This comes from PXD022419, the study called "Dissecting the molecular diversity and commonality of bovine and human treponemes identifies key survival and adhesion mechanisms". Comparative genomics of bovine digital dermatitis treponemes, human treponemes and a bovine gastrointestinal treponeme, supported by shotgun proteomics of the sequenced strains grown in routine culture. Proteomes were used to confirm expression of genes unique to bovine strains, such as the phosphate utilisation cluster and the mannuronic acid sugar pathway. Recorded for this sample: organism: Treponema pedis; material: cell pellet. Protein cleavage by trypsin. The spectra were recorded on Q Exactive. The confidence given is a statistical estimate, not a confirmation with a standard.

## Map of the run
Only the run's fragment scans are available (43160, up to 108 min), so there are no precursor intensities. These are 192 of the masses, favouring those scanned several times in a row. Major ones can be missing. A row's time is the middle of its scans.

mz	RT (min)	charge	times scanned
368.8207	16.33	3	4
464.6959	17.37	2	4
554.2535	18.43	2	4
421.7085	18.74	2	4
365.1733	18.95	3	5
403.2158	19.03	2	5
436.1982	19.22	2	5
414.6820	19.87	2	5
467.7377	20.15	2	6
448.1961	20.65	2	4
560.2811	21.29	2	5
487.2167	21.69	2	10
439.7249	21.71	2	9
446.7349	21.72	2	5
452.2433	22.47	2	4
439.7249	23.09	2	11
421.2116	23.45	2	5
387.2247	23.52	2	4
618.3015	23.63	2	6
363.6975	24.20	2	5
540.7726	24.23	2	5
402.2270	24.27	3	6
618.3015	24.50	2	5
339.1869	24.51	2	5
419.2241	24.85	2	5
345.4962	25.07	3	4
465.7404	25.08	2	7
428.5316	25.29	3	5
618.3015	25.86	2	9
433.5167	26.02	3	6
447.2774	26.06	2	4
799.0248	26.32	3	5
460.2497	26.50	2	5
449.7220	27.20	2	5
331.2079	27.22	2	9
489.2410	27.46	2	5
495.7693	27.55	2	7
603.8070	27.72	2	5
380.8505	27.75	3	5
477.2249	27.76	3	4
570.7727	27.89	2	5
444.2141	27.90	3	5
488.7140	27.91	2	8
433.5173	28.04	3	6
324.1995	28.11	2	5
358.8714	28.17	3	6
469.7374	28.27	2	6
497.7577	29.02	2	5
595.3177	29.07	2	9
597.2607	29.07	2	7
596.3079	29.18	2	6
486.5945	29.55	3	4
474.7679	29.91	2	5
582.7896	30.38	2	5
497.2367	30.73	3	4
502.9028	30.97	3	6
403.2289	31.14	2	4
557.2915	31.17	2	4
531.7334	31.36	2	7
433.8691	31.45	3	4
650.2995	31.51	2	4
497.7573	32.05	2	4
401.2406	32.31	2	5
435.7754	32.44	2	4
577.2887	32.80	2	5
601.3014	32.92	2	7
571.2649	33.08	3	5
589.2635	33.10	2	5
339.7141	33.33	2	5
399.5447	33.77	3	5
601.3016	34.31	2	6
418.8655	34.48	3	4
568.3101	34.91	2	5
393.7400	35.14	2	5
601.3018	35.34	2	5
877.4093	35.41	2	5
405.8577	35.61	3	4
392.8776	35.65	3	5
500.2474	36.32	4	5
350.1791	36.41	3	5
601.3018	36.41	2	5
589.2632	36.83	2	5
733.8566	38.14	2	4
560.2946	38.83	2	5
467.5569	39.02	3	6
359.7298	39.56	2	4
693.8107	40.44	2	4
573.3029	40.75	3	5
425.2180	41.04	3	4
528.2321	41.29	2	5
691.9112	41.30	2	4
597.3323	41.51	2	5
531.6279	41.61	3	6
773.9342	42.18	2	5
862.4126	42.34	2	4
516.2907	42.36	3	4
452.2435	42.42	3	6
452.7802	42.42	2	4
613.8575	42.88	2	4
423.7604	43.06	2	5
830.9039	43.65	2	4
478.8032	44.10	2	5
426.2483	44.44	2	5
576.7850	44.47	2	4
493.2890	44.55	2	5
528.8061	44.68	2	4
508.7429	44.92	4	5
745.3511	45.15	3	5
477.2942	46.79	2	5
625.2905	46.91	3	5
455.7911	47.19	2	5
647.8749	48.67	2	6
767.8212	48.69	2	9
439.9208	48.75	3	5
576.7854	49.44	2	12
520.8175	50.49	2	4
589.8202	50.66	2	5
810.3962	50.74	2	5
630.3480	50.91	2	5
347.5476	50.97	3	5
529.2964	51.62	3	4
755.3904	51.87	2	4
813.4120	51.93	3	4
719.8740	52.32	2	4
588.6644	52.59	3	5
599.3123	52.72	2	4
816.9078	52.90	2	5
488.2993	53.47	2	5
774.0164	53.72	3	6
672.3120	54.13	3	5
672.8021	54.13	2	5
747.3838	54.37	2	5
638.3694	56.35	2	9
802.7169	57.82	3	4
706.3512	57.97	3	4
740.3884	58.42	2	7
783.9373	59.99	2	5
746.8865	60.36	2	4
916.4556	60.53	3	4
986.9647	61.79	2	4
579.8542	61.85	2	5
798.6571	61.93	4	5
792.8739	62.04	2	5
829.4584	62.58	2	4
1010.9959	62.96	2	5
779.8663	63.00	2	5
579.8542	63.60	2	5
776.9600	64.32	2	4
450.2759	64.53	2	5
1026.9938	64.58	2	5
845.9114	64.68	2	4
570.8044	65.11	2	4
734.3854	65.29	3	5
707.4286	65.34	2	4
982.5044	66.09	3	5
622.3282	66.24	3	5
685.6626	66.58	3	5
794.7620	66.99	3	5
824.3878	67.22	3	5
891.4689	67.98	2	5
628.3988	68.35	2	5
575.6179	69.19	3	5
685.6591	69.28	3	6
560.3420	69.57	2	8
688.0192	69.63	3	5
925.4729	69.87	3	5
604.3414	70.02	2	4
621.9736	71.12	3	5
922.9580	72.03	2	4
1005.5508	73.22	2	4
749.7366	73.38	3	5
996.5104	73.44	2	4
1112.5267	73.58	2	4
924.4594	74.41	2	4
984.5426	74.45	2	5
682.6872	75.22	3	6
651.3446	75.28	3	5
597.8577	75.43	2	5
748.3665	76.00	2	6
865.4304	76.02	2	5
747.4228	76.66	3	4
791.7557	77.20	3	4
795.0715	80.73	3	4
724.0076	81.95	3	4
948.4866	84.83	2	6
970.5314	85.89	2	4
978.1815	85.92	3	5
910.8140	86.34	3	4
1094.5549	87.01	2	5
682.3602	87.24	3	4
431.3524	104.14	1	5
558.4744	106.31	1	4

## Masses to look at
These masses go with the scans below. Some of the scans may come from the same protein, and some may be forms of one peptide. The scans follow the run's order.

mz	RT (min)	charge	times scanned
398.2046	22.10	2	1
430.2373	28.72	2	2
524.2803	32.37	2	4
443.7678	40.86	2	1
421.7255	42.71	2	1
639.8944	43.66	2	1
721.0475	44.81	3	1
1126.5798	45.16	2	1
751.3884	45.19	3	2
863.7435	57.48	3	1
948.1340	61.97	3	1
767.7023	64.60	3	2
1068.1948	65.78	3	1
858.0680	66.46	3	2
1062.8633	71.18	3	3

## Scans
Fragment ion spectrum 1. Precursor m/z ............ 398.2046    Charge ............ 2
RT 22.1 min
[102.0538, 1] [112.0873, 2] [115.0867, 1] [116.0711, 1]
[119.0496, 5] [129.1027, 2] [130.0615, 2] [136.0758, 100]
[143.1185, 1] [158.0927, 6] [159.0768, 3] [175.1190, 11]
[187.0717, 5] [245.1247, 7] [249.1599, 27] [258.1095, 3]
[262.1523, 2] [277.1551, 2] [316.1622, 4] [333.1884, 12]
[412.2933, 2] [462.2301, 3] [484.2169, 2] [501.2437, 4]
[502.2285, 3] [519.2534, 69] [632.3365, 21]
Interpreted peaks:
* 175.1190 = y1 +R
* 262.1523 = y2 +S
* 333.1884 = y3 +A
* 462.2301 = y4 +E
* 519.2534 = y5 +G
* 632.3365 = y6 +L
* 277.1551 = b2 +YL
* 158.0927 = y1-NH3
* 245.1247 = y2-NH3
* 501.2437 = y5-H2O
* 502.2285 = y5-NH3
* 316.1622 = b3-H2O
* 249.1599 = a2
* 159.0768 = int(AS)
* 187.0717 = int(GE)
* 258.1095 = int(GEA)
* 102.0538 = immonium E
* 112.0873 = immonium R-NH3
* 136.0758 = immonium Y
Best hit: YLGEASR
Probability correct: 99%
From: Glycine reductase complex proprotein GrdE2 (grdE-2, S6A1E5, Treponema pedis)

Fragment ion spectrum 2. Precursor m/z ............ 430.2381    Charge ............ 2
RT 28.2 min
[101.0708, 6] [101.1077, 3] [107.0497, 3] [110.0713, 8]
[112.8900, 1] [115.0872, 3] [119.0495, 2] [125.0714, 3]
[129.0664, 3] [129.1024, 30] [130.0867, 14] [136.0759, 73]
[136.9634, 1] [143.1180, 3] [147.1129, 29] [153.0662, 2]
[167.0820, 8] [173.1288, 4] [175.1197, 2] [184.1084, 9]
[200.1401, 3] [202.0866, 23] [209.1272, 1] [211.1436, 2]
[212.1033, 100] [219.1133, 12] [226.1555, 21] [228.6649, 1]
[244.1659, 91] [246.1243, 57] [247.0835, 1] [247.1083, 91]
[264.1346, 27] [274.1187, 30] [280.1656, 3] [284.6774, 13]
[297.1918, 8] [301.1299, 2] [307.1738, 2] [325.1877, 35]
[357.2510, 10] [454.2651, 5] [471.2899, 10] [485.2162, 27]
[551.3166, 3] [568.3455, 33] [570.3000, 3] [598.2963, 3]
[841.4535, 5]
Interpreted peaks:
* 147.1129 = y1 +K
* 244.1659 = y2 +P
* 357.2510 = y3 +L
* 471.2899 = y4 +N
* 568.3455 = y5 +P
* 284.6774 = y5²⁺
* 129.1024 = y1-H2O
* 130.0867 = y1-NH3
* 226.1555 = y2-H2O
* 454.2651 = y4-NH3
* 551.3166 = y5-NH3
* 274.1187 = b2-H2O
* 485.2162 = b4-H2O
* 598.2963 = b5-H2O
* 101.0708 = a1
* 264.1346 = a2
* 184.1084 = int(PN-CO)
* 211.1436 = int(LP)
* 212.1033 = int(PN)
* 325.1877 = int(PNL)
* 101.1077 = immonium K
* 136.0759 = immonium Y
Best hit: QYPNLPK
Probability correct: 99%
From: Glycine reductase complex proprotein GrdE2 (grdE-2, S6A1E5, Treponema pedis)

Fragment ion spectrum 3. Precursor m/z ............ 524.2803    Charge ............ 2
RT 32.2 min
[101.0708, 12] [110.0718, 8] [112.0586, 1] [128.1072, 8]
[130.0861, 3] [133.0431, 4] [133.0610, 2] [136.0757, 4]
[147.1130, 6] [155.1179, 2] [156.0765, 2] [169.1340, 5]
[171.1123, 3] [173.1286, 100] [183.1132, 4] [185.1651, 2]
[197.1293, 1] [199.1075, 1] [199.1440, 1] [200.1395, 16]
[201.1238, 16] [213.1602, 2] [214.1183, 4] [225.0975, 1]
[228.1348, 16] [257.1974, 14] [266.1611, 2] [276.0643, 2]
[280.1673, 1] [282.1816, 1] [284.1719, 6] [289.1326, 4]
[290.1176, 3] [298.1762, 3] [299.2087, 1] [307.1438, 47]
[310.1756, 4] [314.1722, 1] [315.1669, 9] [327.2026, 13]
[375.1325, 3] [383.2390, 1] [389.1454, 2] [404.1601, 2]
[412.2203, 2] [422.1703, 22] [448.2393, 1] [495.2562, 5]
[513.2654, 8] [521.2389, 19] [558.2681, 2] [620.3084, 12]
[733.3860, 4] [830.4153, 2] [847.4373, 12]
Interpreted peaks:
* 147.1130 = y1 +K
* 307.1438 = y2 +C(+57.02)
* 422.1703 = y3 +D
* 521.2389 = y4 +V
* 620.3084 = y5 +V
* 733.3860 = y6 +L
* 847.4373 = y7 +N
* 201.1238 = b2 +TV
* 315.1669 = b3 +N
* 130.0861 = y1-NH3
* 289.1326 = y2-H2O
* 290.1176 = y2-NH3
* 404.1601 = y3-H2O
* 830.4153 = y7-NH3
* 183.1132 = b2-H2O
* 173.1286 = a2
* 185.1651 = int(LV-CO)
* 199.1440 = int(VV)
* 200.1395 = int(NL-CO)
* 213.1602 = int(LV)
* 214.1183 = int(VN)
* 228.1348 = int(NL)
* 276.0643 = int(DC(+57.02))
* 314.1722 = int(VVD)
* 327.2026 = int(VNL)
* 375.1325 = int(VDC(+57.02))
* 133.0431 = immonium C(cam)
Best hit: TVNLVVDC(+57.02)K
Probability correct: 99%
From: Glycine reductase complex proprotein GrdE2 (grdE-2, S6A1E5, Treponema pedis)

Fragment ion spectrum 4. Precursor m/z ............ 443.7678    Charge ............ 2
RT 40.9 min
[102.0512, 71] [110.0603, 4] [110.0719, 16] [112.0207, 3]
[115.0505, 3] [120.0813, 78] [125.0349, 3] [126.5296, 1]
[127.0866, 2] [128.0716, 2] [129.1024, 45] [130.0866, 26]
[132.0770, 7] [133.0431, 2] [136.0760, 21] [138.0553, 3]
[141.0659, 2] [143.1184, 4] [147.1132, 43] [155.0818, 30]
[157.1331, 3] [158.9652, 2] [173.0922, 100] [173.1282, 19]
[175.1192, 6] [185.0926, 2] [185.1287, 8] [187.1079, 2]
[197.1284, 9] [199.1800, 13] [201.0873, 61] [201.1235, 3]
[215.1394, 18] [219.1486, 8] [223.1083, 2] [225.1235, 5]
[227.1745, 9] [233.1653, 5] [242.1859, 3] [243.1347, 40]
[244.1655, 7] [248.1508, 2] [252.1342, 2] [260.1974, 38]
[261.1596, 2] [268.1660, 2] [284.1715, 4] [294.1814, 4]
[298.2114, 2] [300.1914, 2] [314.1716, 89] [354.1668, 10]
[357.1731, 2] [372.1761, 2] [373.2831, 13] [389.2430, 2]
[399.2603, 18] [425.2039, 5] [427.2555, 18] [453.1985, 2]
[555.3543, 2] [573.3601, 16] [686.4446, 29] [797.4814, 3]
Interpreted peaks:
* 147.1132 = y1 +K
* 260.1974 = y2 +I
* 373.2831 = y3 +L
* 573.3601 = y5 +EA
* 686.4446 = y6 +L
* 201.0873 = b2 +AE
* 314.1716 = b3 +L
* 129.1024 = y1-H2O
* 130.0866 = y1-NH3
* 242.1859 = y2-H2O
* 555.3543 = y5-H2O
* 797.4814 = y7-H2O
* 425.2039 = b4-H2O
* 173.0922 = a2
* 157.1331 = int(AL-CO)
* 185.1287 = int(AL)
* 199.1800 = int(LI-CO)
* 215.1394 = int(EL-CO)
* 225.1235 = int(EL-H2O)
* 227.1745 = int(LI)
* 243.1347 = int(EL)
* 298.2114 = int(ALI)
* 354.1668 = int(ELE-H2O)
* 372.1761 = int(ELE)
* 427.2555 = int(LEAL)
Best hit: AELEALIK
Probability correct: 95%
From: Glycine reductase complex proprotein GrdE2 (grdE-2, S6A1E5, Treponema pedis)

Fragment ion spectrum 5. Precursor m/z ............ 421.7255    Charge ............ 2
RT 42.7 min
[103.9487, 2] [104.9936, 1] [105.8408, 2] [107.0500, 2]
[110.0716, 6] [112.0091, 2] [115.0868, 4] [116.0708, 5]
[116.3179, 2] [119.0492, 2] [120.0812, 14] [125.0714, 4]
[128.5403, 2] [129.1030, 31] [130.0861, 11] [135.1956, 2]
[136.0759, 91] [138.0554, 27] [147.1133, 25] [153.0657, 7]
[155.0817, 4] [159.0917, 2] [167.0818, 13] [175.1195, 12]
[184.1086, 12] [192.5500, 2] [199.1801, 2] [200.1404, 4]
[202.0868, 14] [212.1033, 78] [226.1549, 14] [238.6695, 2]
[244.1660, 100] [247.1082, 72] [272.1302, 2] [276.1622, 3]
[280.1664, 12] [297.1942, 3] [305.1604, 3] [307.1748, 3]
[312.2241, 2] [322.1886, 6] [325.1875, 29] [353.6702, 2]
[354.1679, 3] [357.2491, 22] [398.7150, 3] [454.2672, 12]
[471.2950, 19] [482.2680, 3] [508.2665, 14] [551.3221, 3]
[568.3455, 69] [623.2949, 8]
Relative to scan 2, the neutral mass is about 17.03 Da lighter. Recurring here: scan 2's y1, y2, y3, y4 and y5.
Interpreted peaks:
* 147.1133 = y1 +K
* 244.1660 = y2 +P
* 357.2491 = y3 +L
* 471.2950 = y4 +N
* 568.3455 = y5 +P
* 129.1030 = y1-H2O
* 130.0861 = y1-NH3
* 226.1549 = y2-H2O
* 454.2672 = y4-NH3
* 551.3221 = y5-NH3
* 276.1622 = y5-NH3²⁺
* 247.1082 = a2
* 184.1086 = int(PN-CO)
* 212.1033 = int(PN)
* 325.1875 = int(PNL)
* 136.0759 = immonium Y
Best hit: (-17.03)-QYPNLPK
Probability correct: 99%
From: Glycine reductase complex proprotein GrdE2 (grdE-2, S6A1E5, Treponema pedis)

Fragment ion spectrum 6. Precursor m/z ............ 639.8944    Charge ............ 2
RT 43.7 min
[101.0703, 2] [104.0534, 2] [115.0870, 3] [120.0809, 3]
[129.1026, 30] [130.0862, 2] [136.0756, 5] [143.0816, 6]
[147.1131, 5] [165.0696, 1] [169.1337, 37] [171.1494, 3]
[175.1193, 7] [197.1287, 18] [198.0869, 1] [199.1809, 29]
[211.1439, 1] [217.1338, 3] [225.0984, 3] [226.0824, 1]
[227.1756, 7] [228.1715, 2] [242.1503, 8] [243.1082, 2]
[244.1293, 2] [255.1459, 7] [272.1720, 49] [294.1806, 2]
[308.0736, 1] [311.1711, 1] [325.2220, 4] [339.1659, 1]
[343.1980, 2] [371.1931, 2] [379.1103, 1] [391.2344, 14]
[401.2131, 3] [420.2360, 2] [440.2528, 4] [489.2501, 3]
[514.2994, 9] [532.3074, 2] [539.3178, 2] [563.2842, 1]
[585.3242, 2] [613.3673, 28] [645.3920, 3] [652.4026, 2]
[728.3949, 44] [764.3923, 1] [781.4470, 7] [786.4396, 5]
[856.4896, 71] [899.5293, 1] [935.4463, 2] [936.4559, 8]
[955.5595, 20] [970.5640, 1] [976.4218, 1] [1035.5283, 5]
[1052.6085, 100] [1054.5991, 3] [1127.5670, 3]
Interpreted peaks:
* 175.1193 = y1 +R
* 272.1720 = y2 +P
* 401.2131 = y3 +E
* 514.2994 = y4 +L
* 613.3673 = y5 +V
* 728.3949 = y6 +D
* 856.4896 = y7 +K
* 955.5595 = y8 +V
* 1052.6085 = y9 +P
* 227.1756 = b2 +II
* 255.1459 = y2-NH3
* 420.2360 = y7-NH3²⁺
* 199.1809 = a2
* 169.1337 = int(PV-CO)
* 197.1287 = int(PV)
* 211.1439 = int(IP)
* 228.1715 = int(VK)
* 244.1293 = int(KD)
* 325.2220 = int(PVK)
* 343.1980 = int(VKD)
* 440.2528 = int(PVKD)
* 539.3178 = int(PVKDV)
* 652.4026 = int(PVKDVL)
Best hit: IIPVKDVLEPR
Probability correct: 80%
Other candidates: IIPVKDVIEPR, 20%
From: Glycine reductase complex proprotein GrdE2 (grdE-2, S6A1E5, Treponema pedis)
Probable co-eluting peptide: AAVVGDTVGDPFK/2 at m/z 638.33, with b2 143.0816, y1 147.1131, b3 242.1503, y2 294.1806, y3 391.2344, y5 563.2842, y9 935.4463

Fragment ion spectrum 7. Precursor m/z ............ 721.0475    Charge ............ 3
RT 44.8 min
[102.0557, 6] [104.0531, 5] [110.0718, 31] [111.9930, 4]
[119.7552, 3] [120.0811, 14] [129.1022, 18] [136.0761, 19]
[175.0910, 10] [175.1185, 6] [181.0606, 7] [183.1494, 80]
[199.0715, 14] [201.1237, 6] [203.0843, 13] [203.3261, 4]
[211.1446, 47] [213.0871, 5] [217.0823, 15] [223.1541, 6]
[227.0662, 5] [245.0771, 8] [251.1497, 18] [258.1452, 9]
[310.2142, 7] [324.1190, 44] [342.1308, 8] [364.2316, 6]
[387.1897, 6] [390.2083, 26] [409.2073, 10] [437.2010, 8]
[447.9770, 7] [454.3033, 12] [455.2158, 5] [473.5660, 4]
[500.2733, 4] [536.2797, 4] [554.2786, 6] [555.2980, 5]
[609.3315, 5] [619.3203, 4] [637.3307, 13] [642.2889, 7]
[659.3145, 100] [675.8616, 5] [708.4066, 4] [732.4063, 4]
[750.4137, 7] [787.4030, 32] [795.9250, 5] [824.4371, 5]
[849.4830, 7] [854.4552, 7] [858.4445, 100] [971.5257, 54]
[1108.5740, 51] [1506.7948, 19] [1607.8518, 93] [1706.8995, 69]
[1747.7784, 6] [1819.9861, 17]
Interpreted peaks:
* 175.1185 = y1 +R
* 390.2083 = y3 +NT
* 659.3145 = y6 +PGD
* 787.4030 = y7 +K
* 858.4445 = y8 +A
* 971.5257 = y9 +I
* 1108.5740 = y10 +H
* 675.8616 = y12²⁺ +EL
* 1506.7948 = y14 +GV
* 1607.8518 = y15 +T
* 1706.8995 = y16 +V
* 1819.9861 = y17 +L
* 245.0771 = b2 +ED
* 342.1308 = b3 +P
* 455.2158 = b4 +L
* 554.2786 = b5 +V
* 642.2889 = y6-NH3
* 795.9250 = y15-NH3²⁺
* 227.0662 = b2-H2O
* 324.1190 = b3-H2O
* 437.2010 = b4-H2O
* 536.2797 = b5-H2O
* 637.3307 = b6-H2O
* 102.0557 = a1
* 217.0823 = a2
* 183.1494 = int(PL-CO)
* 201.1237 = int(VT)
* 211.1446 = int(PL)
* 213.0871 = int(DP)
* 223.1541 = int(LH-CO)
* 251.1497 = int(LH)
* 258.1452 = int(VTG)
* 310.2142 = int(PLV)
* 364.2316 = int(LHI)
* 387.1897 = int(TGVE)
* 110.0718 = immonium H
Best hit: EDPLVTGVELHIAKPGDNTR
Probability correct: 99%
From: Glycine reductase complex proprotein GrdE2 (grdE-2, S6A1E5, Treponema pedis)

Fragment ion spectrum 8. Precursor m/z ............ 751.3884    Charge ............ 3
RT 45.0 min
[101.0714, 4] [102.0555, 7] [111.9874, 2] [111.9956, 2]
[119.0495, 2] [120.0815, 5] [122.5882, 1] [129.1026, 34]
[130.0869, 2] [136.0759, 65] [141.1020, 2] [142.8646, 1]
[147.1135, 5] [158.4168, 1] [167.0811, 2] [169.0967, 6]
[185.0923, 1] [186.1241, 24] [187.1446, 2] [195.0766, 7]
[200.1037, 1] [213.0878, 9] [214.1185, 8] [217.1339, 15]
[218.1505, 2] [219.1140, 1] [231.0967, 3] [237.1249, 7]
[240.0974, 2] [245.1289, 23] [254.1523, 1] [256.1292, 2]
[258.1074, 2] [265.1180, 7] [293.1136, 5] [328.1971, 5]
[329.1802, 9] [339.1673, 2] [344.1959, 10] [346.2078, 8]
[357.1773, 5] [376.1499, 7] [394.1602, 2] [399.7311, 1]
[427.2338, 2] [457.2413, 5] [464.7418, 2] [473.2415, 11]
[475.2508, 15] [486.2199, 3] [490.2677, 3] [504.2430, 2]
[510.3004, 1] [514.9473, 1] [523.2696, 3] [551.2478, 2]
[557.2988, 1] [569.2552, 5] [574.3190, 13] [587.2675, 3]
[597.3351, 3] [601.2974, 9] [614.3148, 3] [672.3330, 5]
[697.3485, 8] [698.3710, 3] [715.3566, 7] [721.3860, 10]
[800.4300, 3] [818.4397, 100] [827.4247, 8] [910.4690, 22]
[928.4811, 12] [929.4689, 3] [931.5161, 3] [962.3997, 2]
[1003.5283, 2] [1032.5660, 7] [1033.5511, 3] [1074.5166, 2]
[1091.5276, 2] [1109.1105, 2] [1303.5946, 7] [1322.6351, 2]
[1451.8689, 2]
Interpreted peaks:
* 147.1135 = y1 +K
* 218.1505 = y2 +A
* 346.2078 = y3 +Q
* 475.2508 = y4 +E
* 574.3190 = y5 +V
* 721.3860 = y6 +F
* 818.4397 = y7 +P
* 931.5161 = y8 +L
* 1032.5660 = y9 +T
* 214.1185 = b2 +NV
* 510.3004 = b5 +KPA
* 597.3351 = b6 +S
* 698.3710 = b7 +T
* 827.4247 = b8 +E
* 928.4811 = b9 +T
* 464.7418 = b9²⁺
* 1091.5276 = b10 +Y
* 129.1026 = y1-H2O
* 130.0869 = y1-NH3
* 328.1971 = y3-H2O
* 329.1802 = y3-NH3
* 457.2413 = y4-H2O
* 557.2988 = y5-NH3
* 800.4300 = y7-H2O
* 910.4690 = b9-H2O
* 1074.5166 = b10-NH3
* 1303.5946 = b12-H2O
* 186.1241 = a2
* 141.1020 = int(PA-CO)
* 169.0967 = int(PA)
* 200.1037 = int(QA)
* 213.0878 = int(TE-H2O)
* 217.1339 = int(PF-CO)
* 231.0967 = int(TE)
* 237.1249 = int(TY-CO)
* 240.0974 = int(EQ-H2O)
* 245.1289 = int(PF)
* 256.1292 = int(PAS)
* 258.1074 = int(EQ)
* 265.1180 = int(TY)
* 293.1136 = int(YE)
* 339.1673 = int(VEQ-H2O)
* 344.1959 = int(PFV)
* 357.1773 = int(VEQ)
* 376.1499 = int(ETY-H2O)
* 394.1602 = int(ETY)
* 473.2415 = int(PFVE)
* 486.2199 = int(PASTE)
* 504.2430 = int(FVEQ)
* 587.2675 = int(PASTET)
* 601.2974 = int(PFVEQ)
* 672.3330 = int(PFVEQA)
* 101.0714 = immonium Q
* 102.0555 = immonium E
* 120.0815 = immonium F
* 136.0759 = immonium Y
Best hit: NVKPASTETYETLPFVEQAK
Probability correct: 99%
From: Glycine reductase complex proprotein GrdE2 (grdE-2, S6A1E5, Treponema pedis)

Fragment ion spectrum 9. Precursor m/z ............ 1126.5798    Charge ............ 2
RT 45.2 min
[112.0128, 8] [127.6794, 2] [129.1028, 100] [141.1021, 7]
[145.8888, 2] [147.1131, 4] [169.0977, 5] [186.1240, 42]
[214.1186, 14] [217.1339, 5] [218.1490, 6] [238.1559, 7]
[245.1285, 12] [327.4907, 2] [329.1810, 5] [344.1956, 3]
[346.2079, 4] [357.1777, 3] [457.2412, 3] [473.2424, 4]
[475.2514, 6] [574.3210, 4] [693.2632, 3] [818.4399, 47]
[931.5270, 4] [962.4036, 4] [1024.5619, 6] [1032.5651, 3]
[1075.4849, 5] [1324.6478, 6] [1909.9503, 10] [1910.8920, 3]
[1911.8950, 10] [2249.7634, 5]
Same neutral mass as scan 8, at another charge and at about the same time. Recurring here: scan 8's y1, y2, y3, y4, y5, y7, y8 and y9.
Interpreted peaks:
* 147.1131 = y1 +K
* 218.1490 = y2 +A
* 346.2079 = y3 +Q
* 475.2514 = y4 +E
* 574.3210 = y5 +V
* 818.4399 = y7 +PF
* 931.5270 = y8 +L
* 1032.5651 = y9 +T
* 214.1186 = b2 +NV
* 129.1028 = y1-H2O
* 329.1810 = y3-NH3
* 457.2412 = y4-H2O
* 186.1240 = a2
* 141.1021 = int(PA-CO)
* 169.0977 = int(PA)
* 217.1339 = int(PF-CO)
* 245.1285 = int(PF)
* 344.1956 = int(PFV)
* 357.1777 = int(VEQ)
* 473.2424 = int(PFVE)
Best hit: NVKPASTETYETLPFVEQAK
Probability correct: 90%
From: Glycine reductase complex proprotein GrdE2 (grdE-2, S6A1E5, Treponema pedis)

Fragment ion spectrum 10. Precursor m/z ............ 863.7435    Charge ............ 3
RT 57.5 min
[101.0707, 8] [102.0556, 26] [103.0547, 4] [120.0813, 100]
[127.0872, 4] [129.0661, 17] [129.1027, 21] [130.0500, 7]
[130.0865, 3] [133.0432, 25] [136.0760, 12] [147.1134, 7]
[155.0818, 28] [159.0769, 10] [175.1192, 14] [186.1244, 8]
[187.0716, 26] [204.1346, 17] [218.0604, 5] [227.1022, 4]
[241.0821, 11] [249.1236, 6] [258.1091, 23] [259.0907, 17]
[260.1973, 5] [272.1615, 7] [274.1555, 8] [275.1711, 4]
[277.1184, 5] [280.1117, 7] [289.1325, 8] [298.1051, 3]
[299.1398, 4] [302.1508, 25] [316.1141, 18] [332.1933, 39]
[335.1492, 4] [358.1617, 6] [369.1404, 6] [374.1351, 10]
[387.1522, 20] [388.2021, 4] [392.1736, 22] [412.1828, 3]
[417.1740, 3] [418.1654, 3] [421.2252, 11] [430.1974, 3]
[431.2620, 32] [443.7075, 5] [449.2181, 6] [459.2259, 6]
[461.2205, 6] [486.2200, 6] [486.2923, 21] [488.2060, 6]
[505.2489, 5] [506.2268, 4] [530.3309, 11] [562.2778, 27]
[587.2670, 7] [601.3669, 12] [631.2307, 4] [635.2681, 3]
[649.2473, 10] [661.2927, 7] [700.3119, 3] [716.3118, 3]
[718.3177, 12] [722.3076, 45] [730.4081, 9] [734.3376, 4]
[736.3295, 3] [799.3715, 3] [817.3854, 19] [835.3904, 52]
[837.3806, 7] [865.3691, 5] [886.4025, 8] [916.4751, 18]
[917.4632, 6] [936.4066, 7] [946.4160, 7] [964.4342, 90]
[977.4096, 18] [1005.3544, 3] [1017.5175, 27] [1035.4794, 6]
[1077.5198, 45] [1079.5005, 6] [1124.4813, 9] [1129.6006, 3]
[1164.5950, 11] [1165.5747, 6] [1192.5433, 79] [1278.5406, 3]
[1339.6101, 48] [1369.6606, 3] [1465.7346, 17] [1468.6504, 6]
Interpreted peaks:
* 147.1134 = y1 +K
* 204.1346 = y2 +G
* 275.1711 = y3 +A
* 332.1933 = y4 +G
* 431.2620 = y5 +V
* 530.3309 = y6 +V
* 601.3669 = y7 +A
* 730.4081 = y8 +E
* 916.4751 = y10 +GE
* 1017.5175 = y11 +T
* 1164.5950 = y12 +F
* 1465.7346 = y15 +PGF
* 289.1325 = b2 +C(+57.02)K
* 388.2021 = b3 +V
* 661.2927 = b6 +EGS
* 718.3177 = b7 +G
* 817.3854 = b8 +V
* 977.4096 = b9 +C(+57.02)
* 1124.4813 = b10 +F
* 837.3806 = b15²⁺
* 129.1027 = y1-H2O
* 130.0865 = y1-NH3
* 186.1244 = y2-H2O
* 421.2252 = y9-H2O²⁺
* 700.3119 = b7-H2O
* 799.3715 = b8-H2O
* 133.0432 = a1
* 298.1051 = int(GEE-H2O)
* 302.1508 = int(FPG)
* 316.1141 = int(GEE)
* 449.2181 = int(FPGF)
* 102.0556 = immonium E
* 120.0813 = immonium F
Best hit: C(+57.02)KVEGSGVC(+57.02)FPGFFTGEEAVVGAGK
Probability correct: 99%
From: Glycine reductase complex proprotein GrdE2 (grdE-2, S6A1E5, Treponema pedis)
Probable co-eluting peptide: AGEEFDIELC(+57.02)GLGC(+57.02)R/2 at m/z 863.38, with b2 129.0661, y1 175.1192, b3 258.1091, y2 335.1492, b4 387.1522, y3 392.1736, y5 562.2778, b6 649.2473, y6 722.3076, y7 835.3904, y8 964.4342, y9 1077.5198, y10 1192.5433, y11 1339.6101, y12 1468.6504

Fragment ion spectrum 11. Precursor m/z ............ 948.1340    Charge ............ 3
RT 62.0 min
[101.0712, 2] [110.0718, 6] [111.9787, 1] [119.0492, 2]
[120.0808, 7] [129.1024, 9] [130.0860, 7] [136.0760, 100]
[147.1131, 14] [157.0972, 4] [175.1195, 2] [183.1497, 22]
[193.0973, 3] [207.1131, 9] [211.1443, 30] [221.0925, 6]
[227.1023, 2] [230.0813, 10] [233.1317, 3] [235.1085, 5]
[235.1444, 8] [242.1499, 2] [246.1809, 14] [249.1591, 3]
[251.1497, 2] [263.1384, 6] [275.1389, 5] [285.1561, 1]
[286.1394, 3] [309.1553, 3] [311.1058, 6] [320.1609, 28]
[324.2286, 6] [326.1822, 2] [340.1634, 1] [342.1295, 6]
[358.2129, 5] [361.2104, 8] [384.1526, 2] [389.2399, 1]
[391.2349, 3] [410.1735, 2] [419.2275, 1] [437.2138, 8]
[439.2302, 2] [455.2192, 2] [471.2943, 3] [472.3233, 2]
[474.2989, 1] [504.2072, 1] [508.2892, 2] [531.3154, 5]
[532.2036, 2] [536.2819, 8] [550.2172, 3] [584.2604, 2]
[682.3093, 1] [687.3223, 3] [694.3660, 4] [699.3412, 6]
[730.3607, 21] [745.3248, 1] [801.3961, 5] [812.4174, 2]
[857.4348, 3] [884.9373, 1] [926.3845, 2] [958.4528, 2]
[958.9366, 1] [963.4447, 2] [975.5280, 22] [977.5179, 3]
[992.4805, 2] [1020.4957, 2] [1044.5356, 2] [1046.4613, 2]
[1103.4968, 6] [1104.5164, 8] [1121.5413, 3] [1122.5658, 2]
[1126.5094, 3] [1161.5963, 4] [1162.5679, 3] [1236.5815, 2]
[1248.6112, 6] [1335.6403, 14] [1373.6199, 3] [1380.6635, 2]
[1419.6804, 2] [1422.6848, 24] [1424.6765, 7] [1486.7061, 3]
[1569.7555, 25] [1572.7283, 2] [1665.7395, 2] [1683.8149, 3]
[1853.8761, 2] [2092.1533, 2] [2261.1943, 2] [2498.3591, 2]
Interpreted peaks:
* 147.1131 = y1 +K
* 246.1809 = y2 +V
* 361.2104 = y3 +D
* 474.2989 = y4 +I
* 531.3154 = y5 +G
* 694.3660 = y6 +Y
* 857.4348 = y7 +Y
* 1020.4957 = y8 +Y
* 1121.5413 = y9 +T
* 1236.5815 = y10 +D
* 1373.6199 = y11 +H
* 687.3223 = y11²⁺
* 1486.7061 = y12 +L
* 157.0972 = b2 +VG
* 320.1609 = b3 +Y
* 419.2275 = b4 +V
* 130.0860 = y1-NH3
* 1104.5164 = y9-NH3
* 1853.8761 = y16-H2O
* 129.1024 = a2
* 391.2349 = a4
* 286.1394 = int(GID)
* 384.1526 = int(YYG)
* 410.1735 = int(VYM(+15.99))
* 101.0712 = immonium Q
* 110.0718 = immonium H
* 136.0760 = immonium Y
Best hit: VGYVYM(+15.99)LQSQGLLHDTYYYGIDVK via the M+1 peak
Probability correct: 98%
From: Glycine reductase complex proprotein GrdE2 (grdE-2, S6A1E5, Treponema pedis)

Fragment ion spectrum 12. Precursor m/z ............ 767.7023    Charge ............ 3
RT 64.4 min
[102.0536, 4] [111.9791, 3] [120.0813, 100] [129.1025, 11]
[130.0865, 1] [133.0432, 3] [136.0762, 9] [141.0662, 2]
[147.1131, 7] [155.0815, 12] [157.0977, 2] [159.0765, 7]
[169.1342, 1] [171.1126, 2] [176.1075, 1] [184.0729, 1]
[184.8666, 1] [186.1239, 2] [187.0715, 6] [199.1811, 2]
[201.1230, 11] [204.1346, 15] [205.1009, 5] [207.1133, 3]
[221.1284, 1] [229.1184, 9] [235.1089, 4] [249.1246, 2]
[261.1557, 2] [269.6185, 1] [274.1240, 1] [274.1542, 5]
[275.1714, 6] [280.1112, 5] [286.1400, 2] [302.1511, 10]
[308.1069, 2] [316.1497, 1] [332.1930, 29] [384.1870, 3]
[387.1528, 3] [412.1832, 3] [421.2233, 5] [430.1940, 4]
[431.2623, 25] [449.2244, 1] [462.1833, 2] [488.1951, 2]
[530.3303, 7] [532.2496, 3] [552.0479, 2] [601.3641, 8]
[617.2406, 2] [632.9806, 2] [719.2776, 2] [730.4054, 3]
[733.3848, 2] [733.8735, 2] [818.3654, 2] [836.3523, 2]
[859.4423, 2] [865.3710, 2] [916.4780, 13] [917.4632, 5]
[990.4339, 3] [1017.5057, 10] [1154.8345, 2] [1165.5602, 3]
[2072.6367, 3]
Against scan 10, the neutral mass is about 288.12 Da lighter. Shared peaks include that scan's y2, y3, y4, y5, y6, y7, y8 and y10. Moved by the same mass: scan 10's b7 to 430.1940 (b5 here), b10 to 836.3523 (b8 here).
Interpreted peaks:
* 147.1131 = y1 +K
* 204.1346 = y2 +G
* 275.1714 = y3 +A
* 332.1930 = y4 +G
* 431.2623 = y5 +V
* 530.3303 = y6 +V
* 601.3641 = y7 +A
* 730.4054 = y8 +E
* 916.4780 = y10 +GE
* 229.1184 = b2 +VE
* 286.1400 = b3 +G
* 430.1940 = b5 +SG
* 836.3523 = b8 +VC(+57.02)F
* 990.4339 = b10 +PG
* 129.1025 = y1-H2O
* 130.0865 = y1-NH3
* 186.1239 = y2-H2O
* 421.2233 = y9-H2O²⁺
* 412.1832 = b5-H2O
* 201.1230 = a2
* 141.0662 = int(TG-H2O)
* 155.0815 = int(PG)
* 157.0977 = int(GV)
* 159.0765 = int(TG)
* 171.1126 = int(AV)
* 187.0715 = int(EG)
* 221.1284 = int(FT-CO)
* 249.1246 = int(FT)
* 280.1112 = int(C(+57.02)F-CO)
* 302.1511 = int(FPG)
* 308.1069 = int(C(+57.02)F)
* 387.1528 = int(GEEA)
* 462.1833 = int(C(+57.02)FPG)
* 102.0536 = immonium E
* 120.0813 = immonium F
* 133.0432 = immonium C(cam)
Best hit: VEGSGVC(+57.02)FPGFFTGEEAVVGAGK
Probability correct: 99%
From: Glycine reductase complex proprotein GrdE2 (grdE-2, S6A1E5, Treponema pedis)

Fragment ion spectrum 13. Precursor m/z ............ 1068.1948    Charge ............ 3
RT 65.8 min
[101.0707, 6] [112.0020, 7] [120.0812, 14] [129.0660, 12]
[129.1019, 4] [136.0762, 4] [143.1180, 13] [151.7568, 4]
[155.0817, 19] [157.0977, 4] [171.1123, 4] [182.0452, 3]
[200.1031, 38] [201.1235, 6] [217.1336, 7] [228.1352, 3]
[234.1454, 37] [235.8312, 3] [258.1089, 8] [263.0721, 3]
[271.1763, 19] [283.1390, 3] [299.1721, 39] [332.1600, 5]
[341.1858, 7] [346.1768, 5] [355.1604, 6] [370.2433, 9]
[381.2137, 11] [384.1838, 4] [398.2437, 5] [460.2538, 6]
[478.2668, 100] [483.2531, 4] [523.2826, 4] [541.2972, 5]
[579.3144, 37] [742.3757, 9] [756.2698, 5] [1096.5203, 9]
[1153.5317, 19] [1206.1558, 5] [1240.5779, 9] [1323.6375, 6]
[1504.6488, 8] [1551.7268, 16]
Interpreted peaks:
* 234.1454 = y2 +SK
* 381.2137 = y3 +F
* 478.2668 = y4 +P
* 579.3144 = y5 +T
* 742.3757 = y6 +Y
* 1240.5779 = y12
* 129.0660 = b2 +GA
* 200.1031 = b3 +A
* 299.1721 = b4 +V
* 398.2437 = b5 +V
* 129.1019 = y1-H2O
* 460.2538 = y4-H2O
* 1551.7268 = y15-CH4SO
* 101.0707 = a2
* 271.1763 = a4
* 370.2433 = a5
* 143.1180 = int(AV-CO)
* 155.0817 = int(GP)
* 157.0977 = int(VG)
* 171.1123 = int(AV)
* 201.1235 = int(VT)
* 258.1089 = int(QE)
* 263.0721 = int(DM(+15.99))
* 283.1390 = int(GPGA)
* 332.1600 = int(PFS)
* 346.1768 = int(TPF)
* 355.1604 = int(PGAE)
* 120.0812 = immonium F
* 136.0762 = immonium Y
Best hit: GAAVVTTGTVVGFQEGIIDM(+15.99)SGPGAEYTPFSK
Probability correct: 90%
From: Glycine reductase complex proprotein GrdE2 (grdE-2, S6A1E5, Treponema pedis)

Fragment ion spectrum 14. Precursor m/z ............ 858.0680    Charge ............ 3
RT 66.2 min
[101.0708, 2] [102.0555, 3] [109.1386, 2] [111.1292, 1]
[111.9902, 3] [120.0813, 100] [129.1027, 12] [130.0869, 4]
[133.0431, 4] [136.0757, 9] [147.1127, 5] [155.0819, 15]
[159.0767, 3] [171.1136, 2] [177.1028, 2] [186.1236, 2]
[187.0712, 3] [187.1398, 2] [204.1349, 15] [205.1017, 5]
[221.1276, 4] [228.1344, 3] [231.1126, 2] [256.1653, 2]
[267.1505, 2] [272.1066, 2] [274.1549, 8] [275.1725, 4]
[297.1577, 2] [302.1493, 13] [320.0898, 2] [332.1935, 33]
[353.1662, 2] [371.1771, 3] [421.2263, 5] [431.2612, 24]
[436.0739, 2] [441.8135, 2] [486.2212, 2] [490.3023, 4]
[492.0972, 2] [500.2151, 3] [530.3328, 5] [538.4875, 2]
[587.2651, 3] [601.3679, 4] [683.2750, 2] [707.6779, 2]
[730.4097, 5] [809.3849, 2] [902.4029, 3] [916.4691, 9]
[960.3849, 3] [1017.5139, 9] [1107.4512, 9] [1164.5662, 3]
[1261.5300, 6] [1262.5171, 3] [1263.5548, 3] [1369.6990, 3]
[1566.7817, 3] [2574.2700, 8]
Relative to scan 10, the neutral mass is about 17.03 Da lighter. The peaks in common include that scan's y3, y4, y5, y6, y7, y8, y10 and y11. Shifted by that mass: scan 10's b2 to 272.1066, b3 to 371.1771, b9 to 960.3849, b10 to 1107.4512.
Interpreted peaks:
* 147.1127 = y1 +K
* 204.1349 = y2 +G
* 275.1725 = y3 +A
* 332.1935 = y4 +G
* 431.2612 = y5 +V
* 530.3328 = y6 +V
* 601.3679 = y7 +A
* 730.4097 = y8 +E
* 916.4691 = y10 +GE
* 1017.5139 = y11 +T
* 272.1066 = b2 +C(+39.99)K
* 371.1771 = b3 +V
* 500.2151 = b4 +E
* 960.3849 = b9
* 1107.4512 = b10 +F
* 1261.5300 = b12 +PG
* 129.1027 = y1-H2O
* 130.0869 = y1-NH3
* 186.1236 = y2-H2O
* 421.2263 = y9-H2O²⁺
* 353.1662 = b3-H2O
* 683.2750 = b7-H2O
* 155.0819 = int(PG)
* 159.0767 = int(TG)
* 171.1136 = int(AV)
* 187.0712 = int(EG)
* 228.1344 = int(VGA)
* 256.1653 = int(VVG)
* 302.1493 = int(FPG)
* 102.0555 = immonium E
* 120.0813 = immonium F
* 133.0431 = immonium C(cam)
Best hit: C(+39.99)KVEGSGVC(+57.02)FPGFFTGEEAVVGAGK
Probability correct: 75%
From: Glycine reductase complex proprotein GrdE2 (grdE-2, S6A1E5, Treponema pedis), if the peptide is right

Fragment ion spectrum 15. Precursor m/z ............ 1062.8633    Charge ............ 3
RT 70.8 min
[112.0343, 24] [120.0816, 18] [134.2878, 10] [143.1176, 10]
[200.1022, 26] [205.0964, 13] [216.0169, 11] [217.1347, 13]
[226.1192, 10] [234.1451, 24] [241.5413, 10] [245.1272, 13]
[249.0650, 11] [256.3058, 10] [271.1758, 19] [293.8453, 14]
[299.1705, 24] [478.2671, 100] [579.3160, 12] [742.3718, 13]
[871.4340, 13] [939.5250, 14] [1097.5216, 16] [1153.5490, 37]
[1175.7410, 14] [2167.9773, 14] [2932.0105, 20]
Compared with scan 13, this peptide measures about 15.99 Da lighter. The peaks in common include scan 13's b3, b4, y2, y4, y5 and y6.
Interpreted peaks:
* 234.1451 = y2 +SK
* 478.2671 = y4 +PF
* 579.3160 = y5 +T
* 742.3718 = y6 +Y
* 871.4340 = y7 +E
* 1153.5490 = y11
* 200.1022 = b3 +GAA
* 299.1705 = b4 +V
* 271.1758 = a4
* 205.0964 = int(GF)
* 217.1347 = int(PF-CO)
* 226.1192 = int(PGA)
* 245.1272 = int(PF)
* 120.0816 = immonium F
Best hit: GAAVVTTGTVVGFQEGIIDMSGPGAEYTPFSK
Probability correct: 90%
From: Glycine reductase complex proprotein GrdE2 (grdE-2, S6A1E5, Treponema pedis)

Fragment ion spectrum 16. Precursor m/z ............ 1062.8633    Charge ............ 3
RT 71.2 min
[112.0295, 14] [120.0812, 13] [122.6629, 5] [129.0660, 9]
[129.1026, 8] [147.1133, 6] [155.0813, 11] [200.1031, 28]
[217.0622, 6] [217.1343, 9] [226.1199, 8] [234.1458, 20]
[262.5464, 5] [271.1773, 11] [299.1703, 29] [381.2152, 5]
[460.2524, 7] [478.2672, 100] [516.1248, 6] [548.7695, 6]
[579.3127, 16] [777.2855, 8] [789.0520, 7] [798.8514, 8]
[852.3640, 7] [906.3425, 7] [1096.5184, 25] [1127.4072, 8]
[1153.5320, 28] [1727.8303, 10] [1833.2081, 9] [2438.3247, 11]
Same precursor as scan 15 and at about the same time. Recurring here: scan 15's b3, b4, y2, y4, y5 and y11.
Interpreted peaks:
* 147.1133 = y1 +K
* 234.1458 = y2 +S
* 381.2152 = y3 +F
* 478.2672 = y4 +P
* 579.3127 = y5 +T
* 1096.5184 = y10
* 548.7695 = y10²⁺
* 1153.5320 = y11 +G
* 129.0660 = b2 +GA
* 200.1031 = b3 +A
* 299.1703 = b4 +V
* 129.1026 = y1-H2O
* 460.2524 = y4-H2O
* 271.1773 = a4
* 155.0813 = int(GP)
* 226.1199 = int(PGA)
* 120.0812 = immonium F
Best hit: GAAVVTTGTVVGFQEGIIDMSGPGAEYTPFSK
Probability correct: 90%
From: Glycine reductase complex proprotein GrdE2 (grdE-2, S6A1E5, Treponema pedis)

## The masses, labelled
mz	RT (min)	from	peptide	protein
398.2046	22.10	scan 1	YLGEASR	grdE-2
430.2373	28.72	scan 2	QYPNLPK	grdE-2
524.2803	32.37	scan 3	TVNLVVDC(+57.02)K	grdE-2
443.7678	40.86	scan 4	AELEALIK	grdE-2
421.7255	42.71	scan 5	(-17.03)-QYPNLPK	grdE-2
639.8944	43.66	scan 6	IIPVKDVLEPR (I or L uncertain)	grdE-2
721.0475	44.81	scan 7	EDPLVTGVELHIAKPGDNTR	grdE-2
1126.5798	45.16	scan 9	NVKPASTETYETLPFVEQAK	grdE-2
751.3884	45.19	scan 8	NVKPASTETYETLPFVEQAK	grdE-2
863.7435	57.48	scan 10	C(+57.02)KVEGSGVC(+57.02)FPGFFTGEEAVVGAGK	grdE-2
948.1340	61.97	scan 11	VGYVYM(+15.99)LQSQGLLHDTYYYGIDVK via the M+1 peak	grdE-2
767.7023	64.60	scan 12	VEGSGVC(+57.02)FPGFFTGEEAVVGAGK	grdE-2
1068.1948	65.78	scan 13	GAAVVTTGTVVGFQEGIIDM(+15.99)SGPGAEYTPFSK	grdE-2
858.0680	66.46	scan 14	C(+39.99)KVEGSGVC(+57.02)FPGFFTGEEAVVGAGK (uncertain)	grdE-2, if the peptide is right
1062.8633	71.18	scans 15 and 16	GAAVVTTGTVVGFQEGIIDMSGPGAEYTPFSK	grdE-2

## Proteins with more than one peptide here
- Scans 1, 2, 3, 4, 5, 6, 7, 8, 9, 10, 11, 12, 13, 15 and 16: 11 peptides of Glycine reductase complex proprotein GrdE2 (grdE-2, S6A1E5, Treponema pedis). These scans cover residues 19-82, 88-128 and 152-209 of its 417 residues. Scan 14 may belong here too.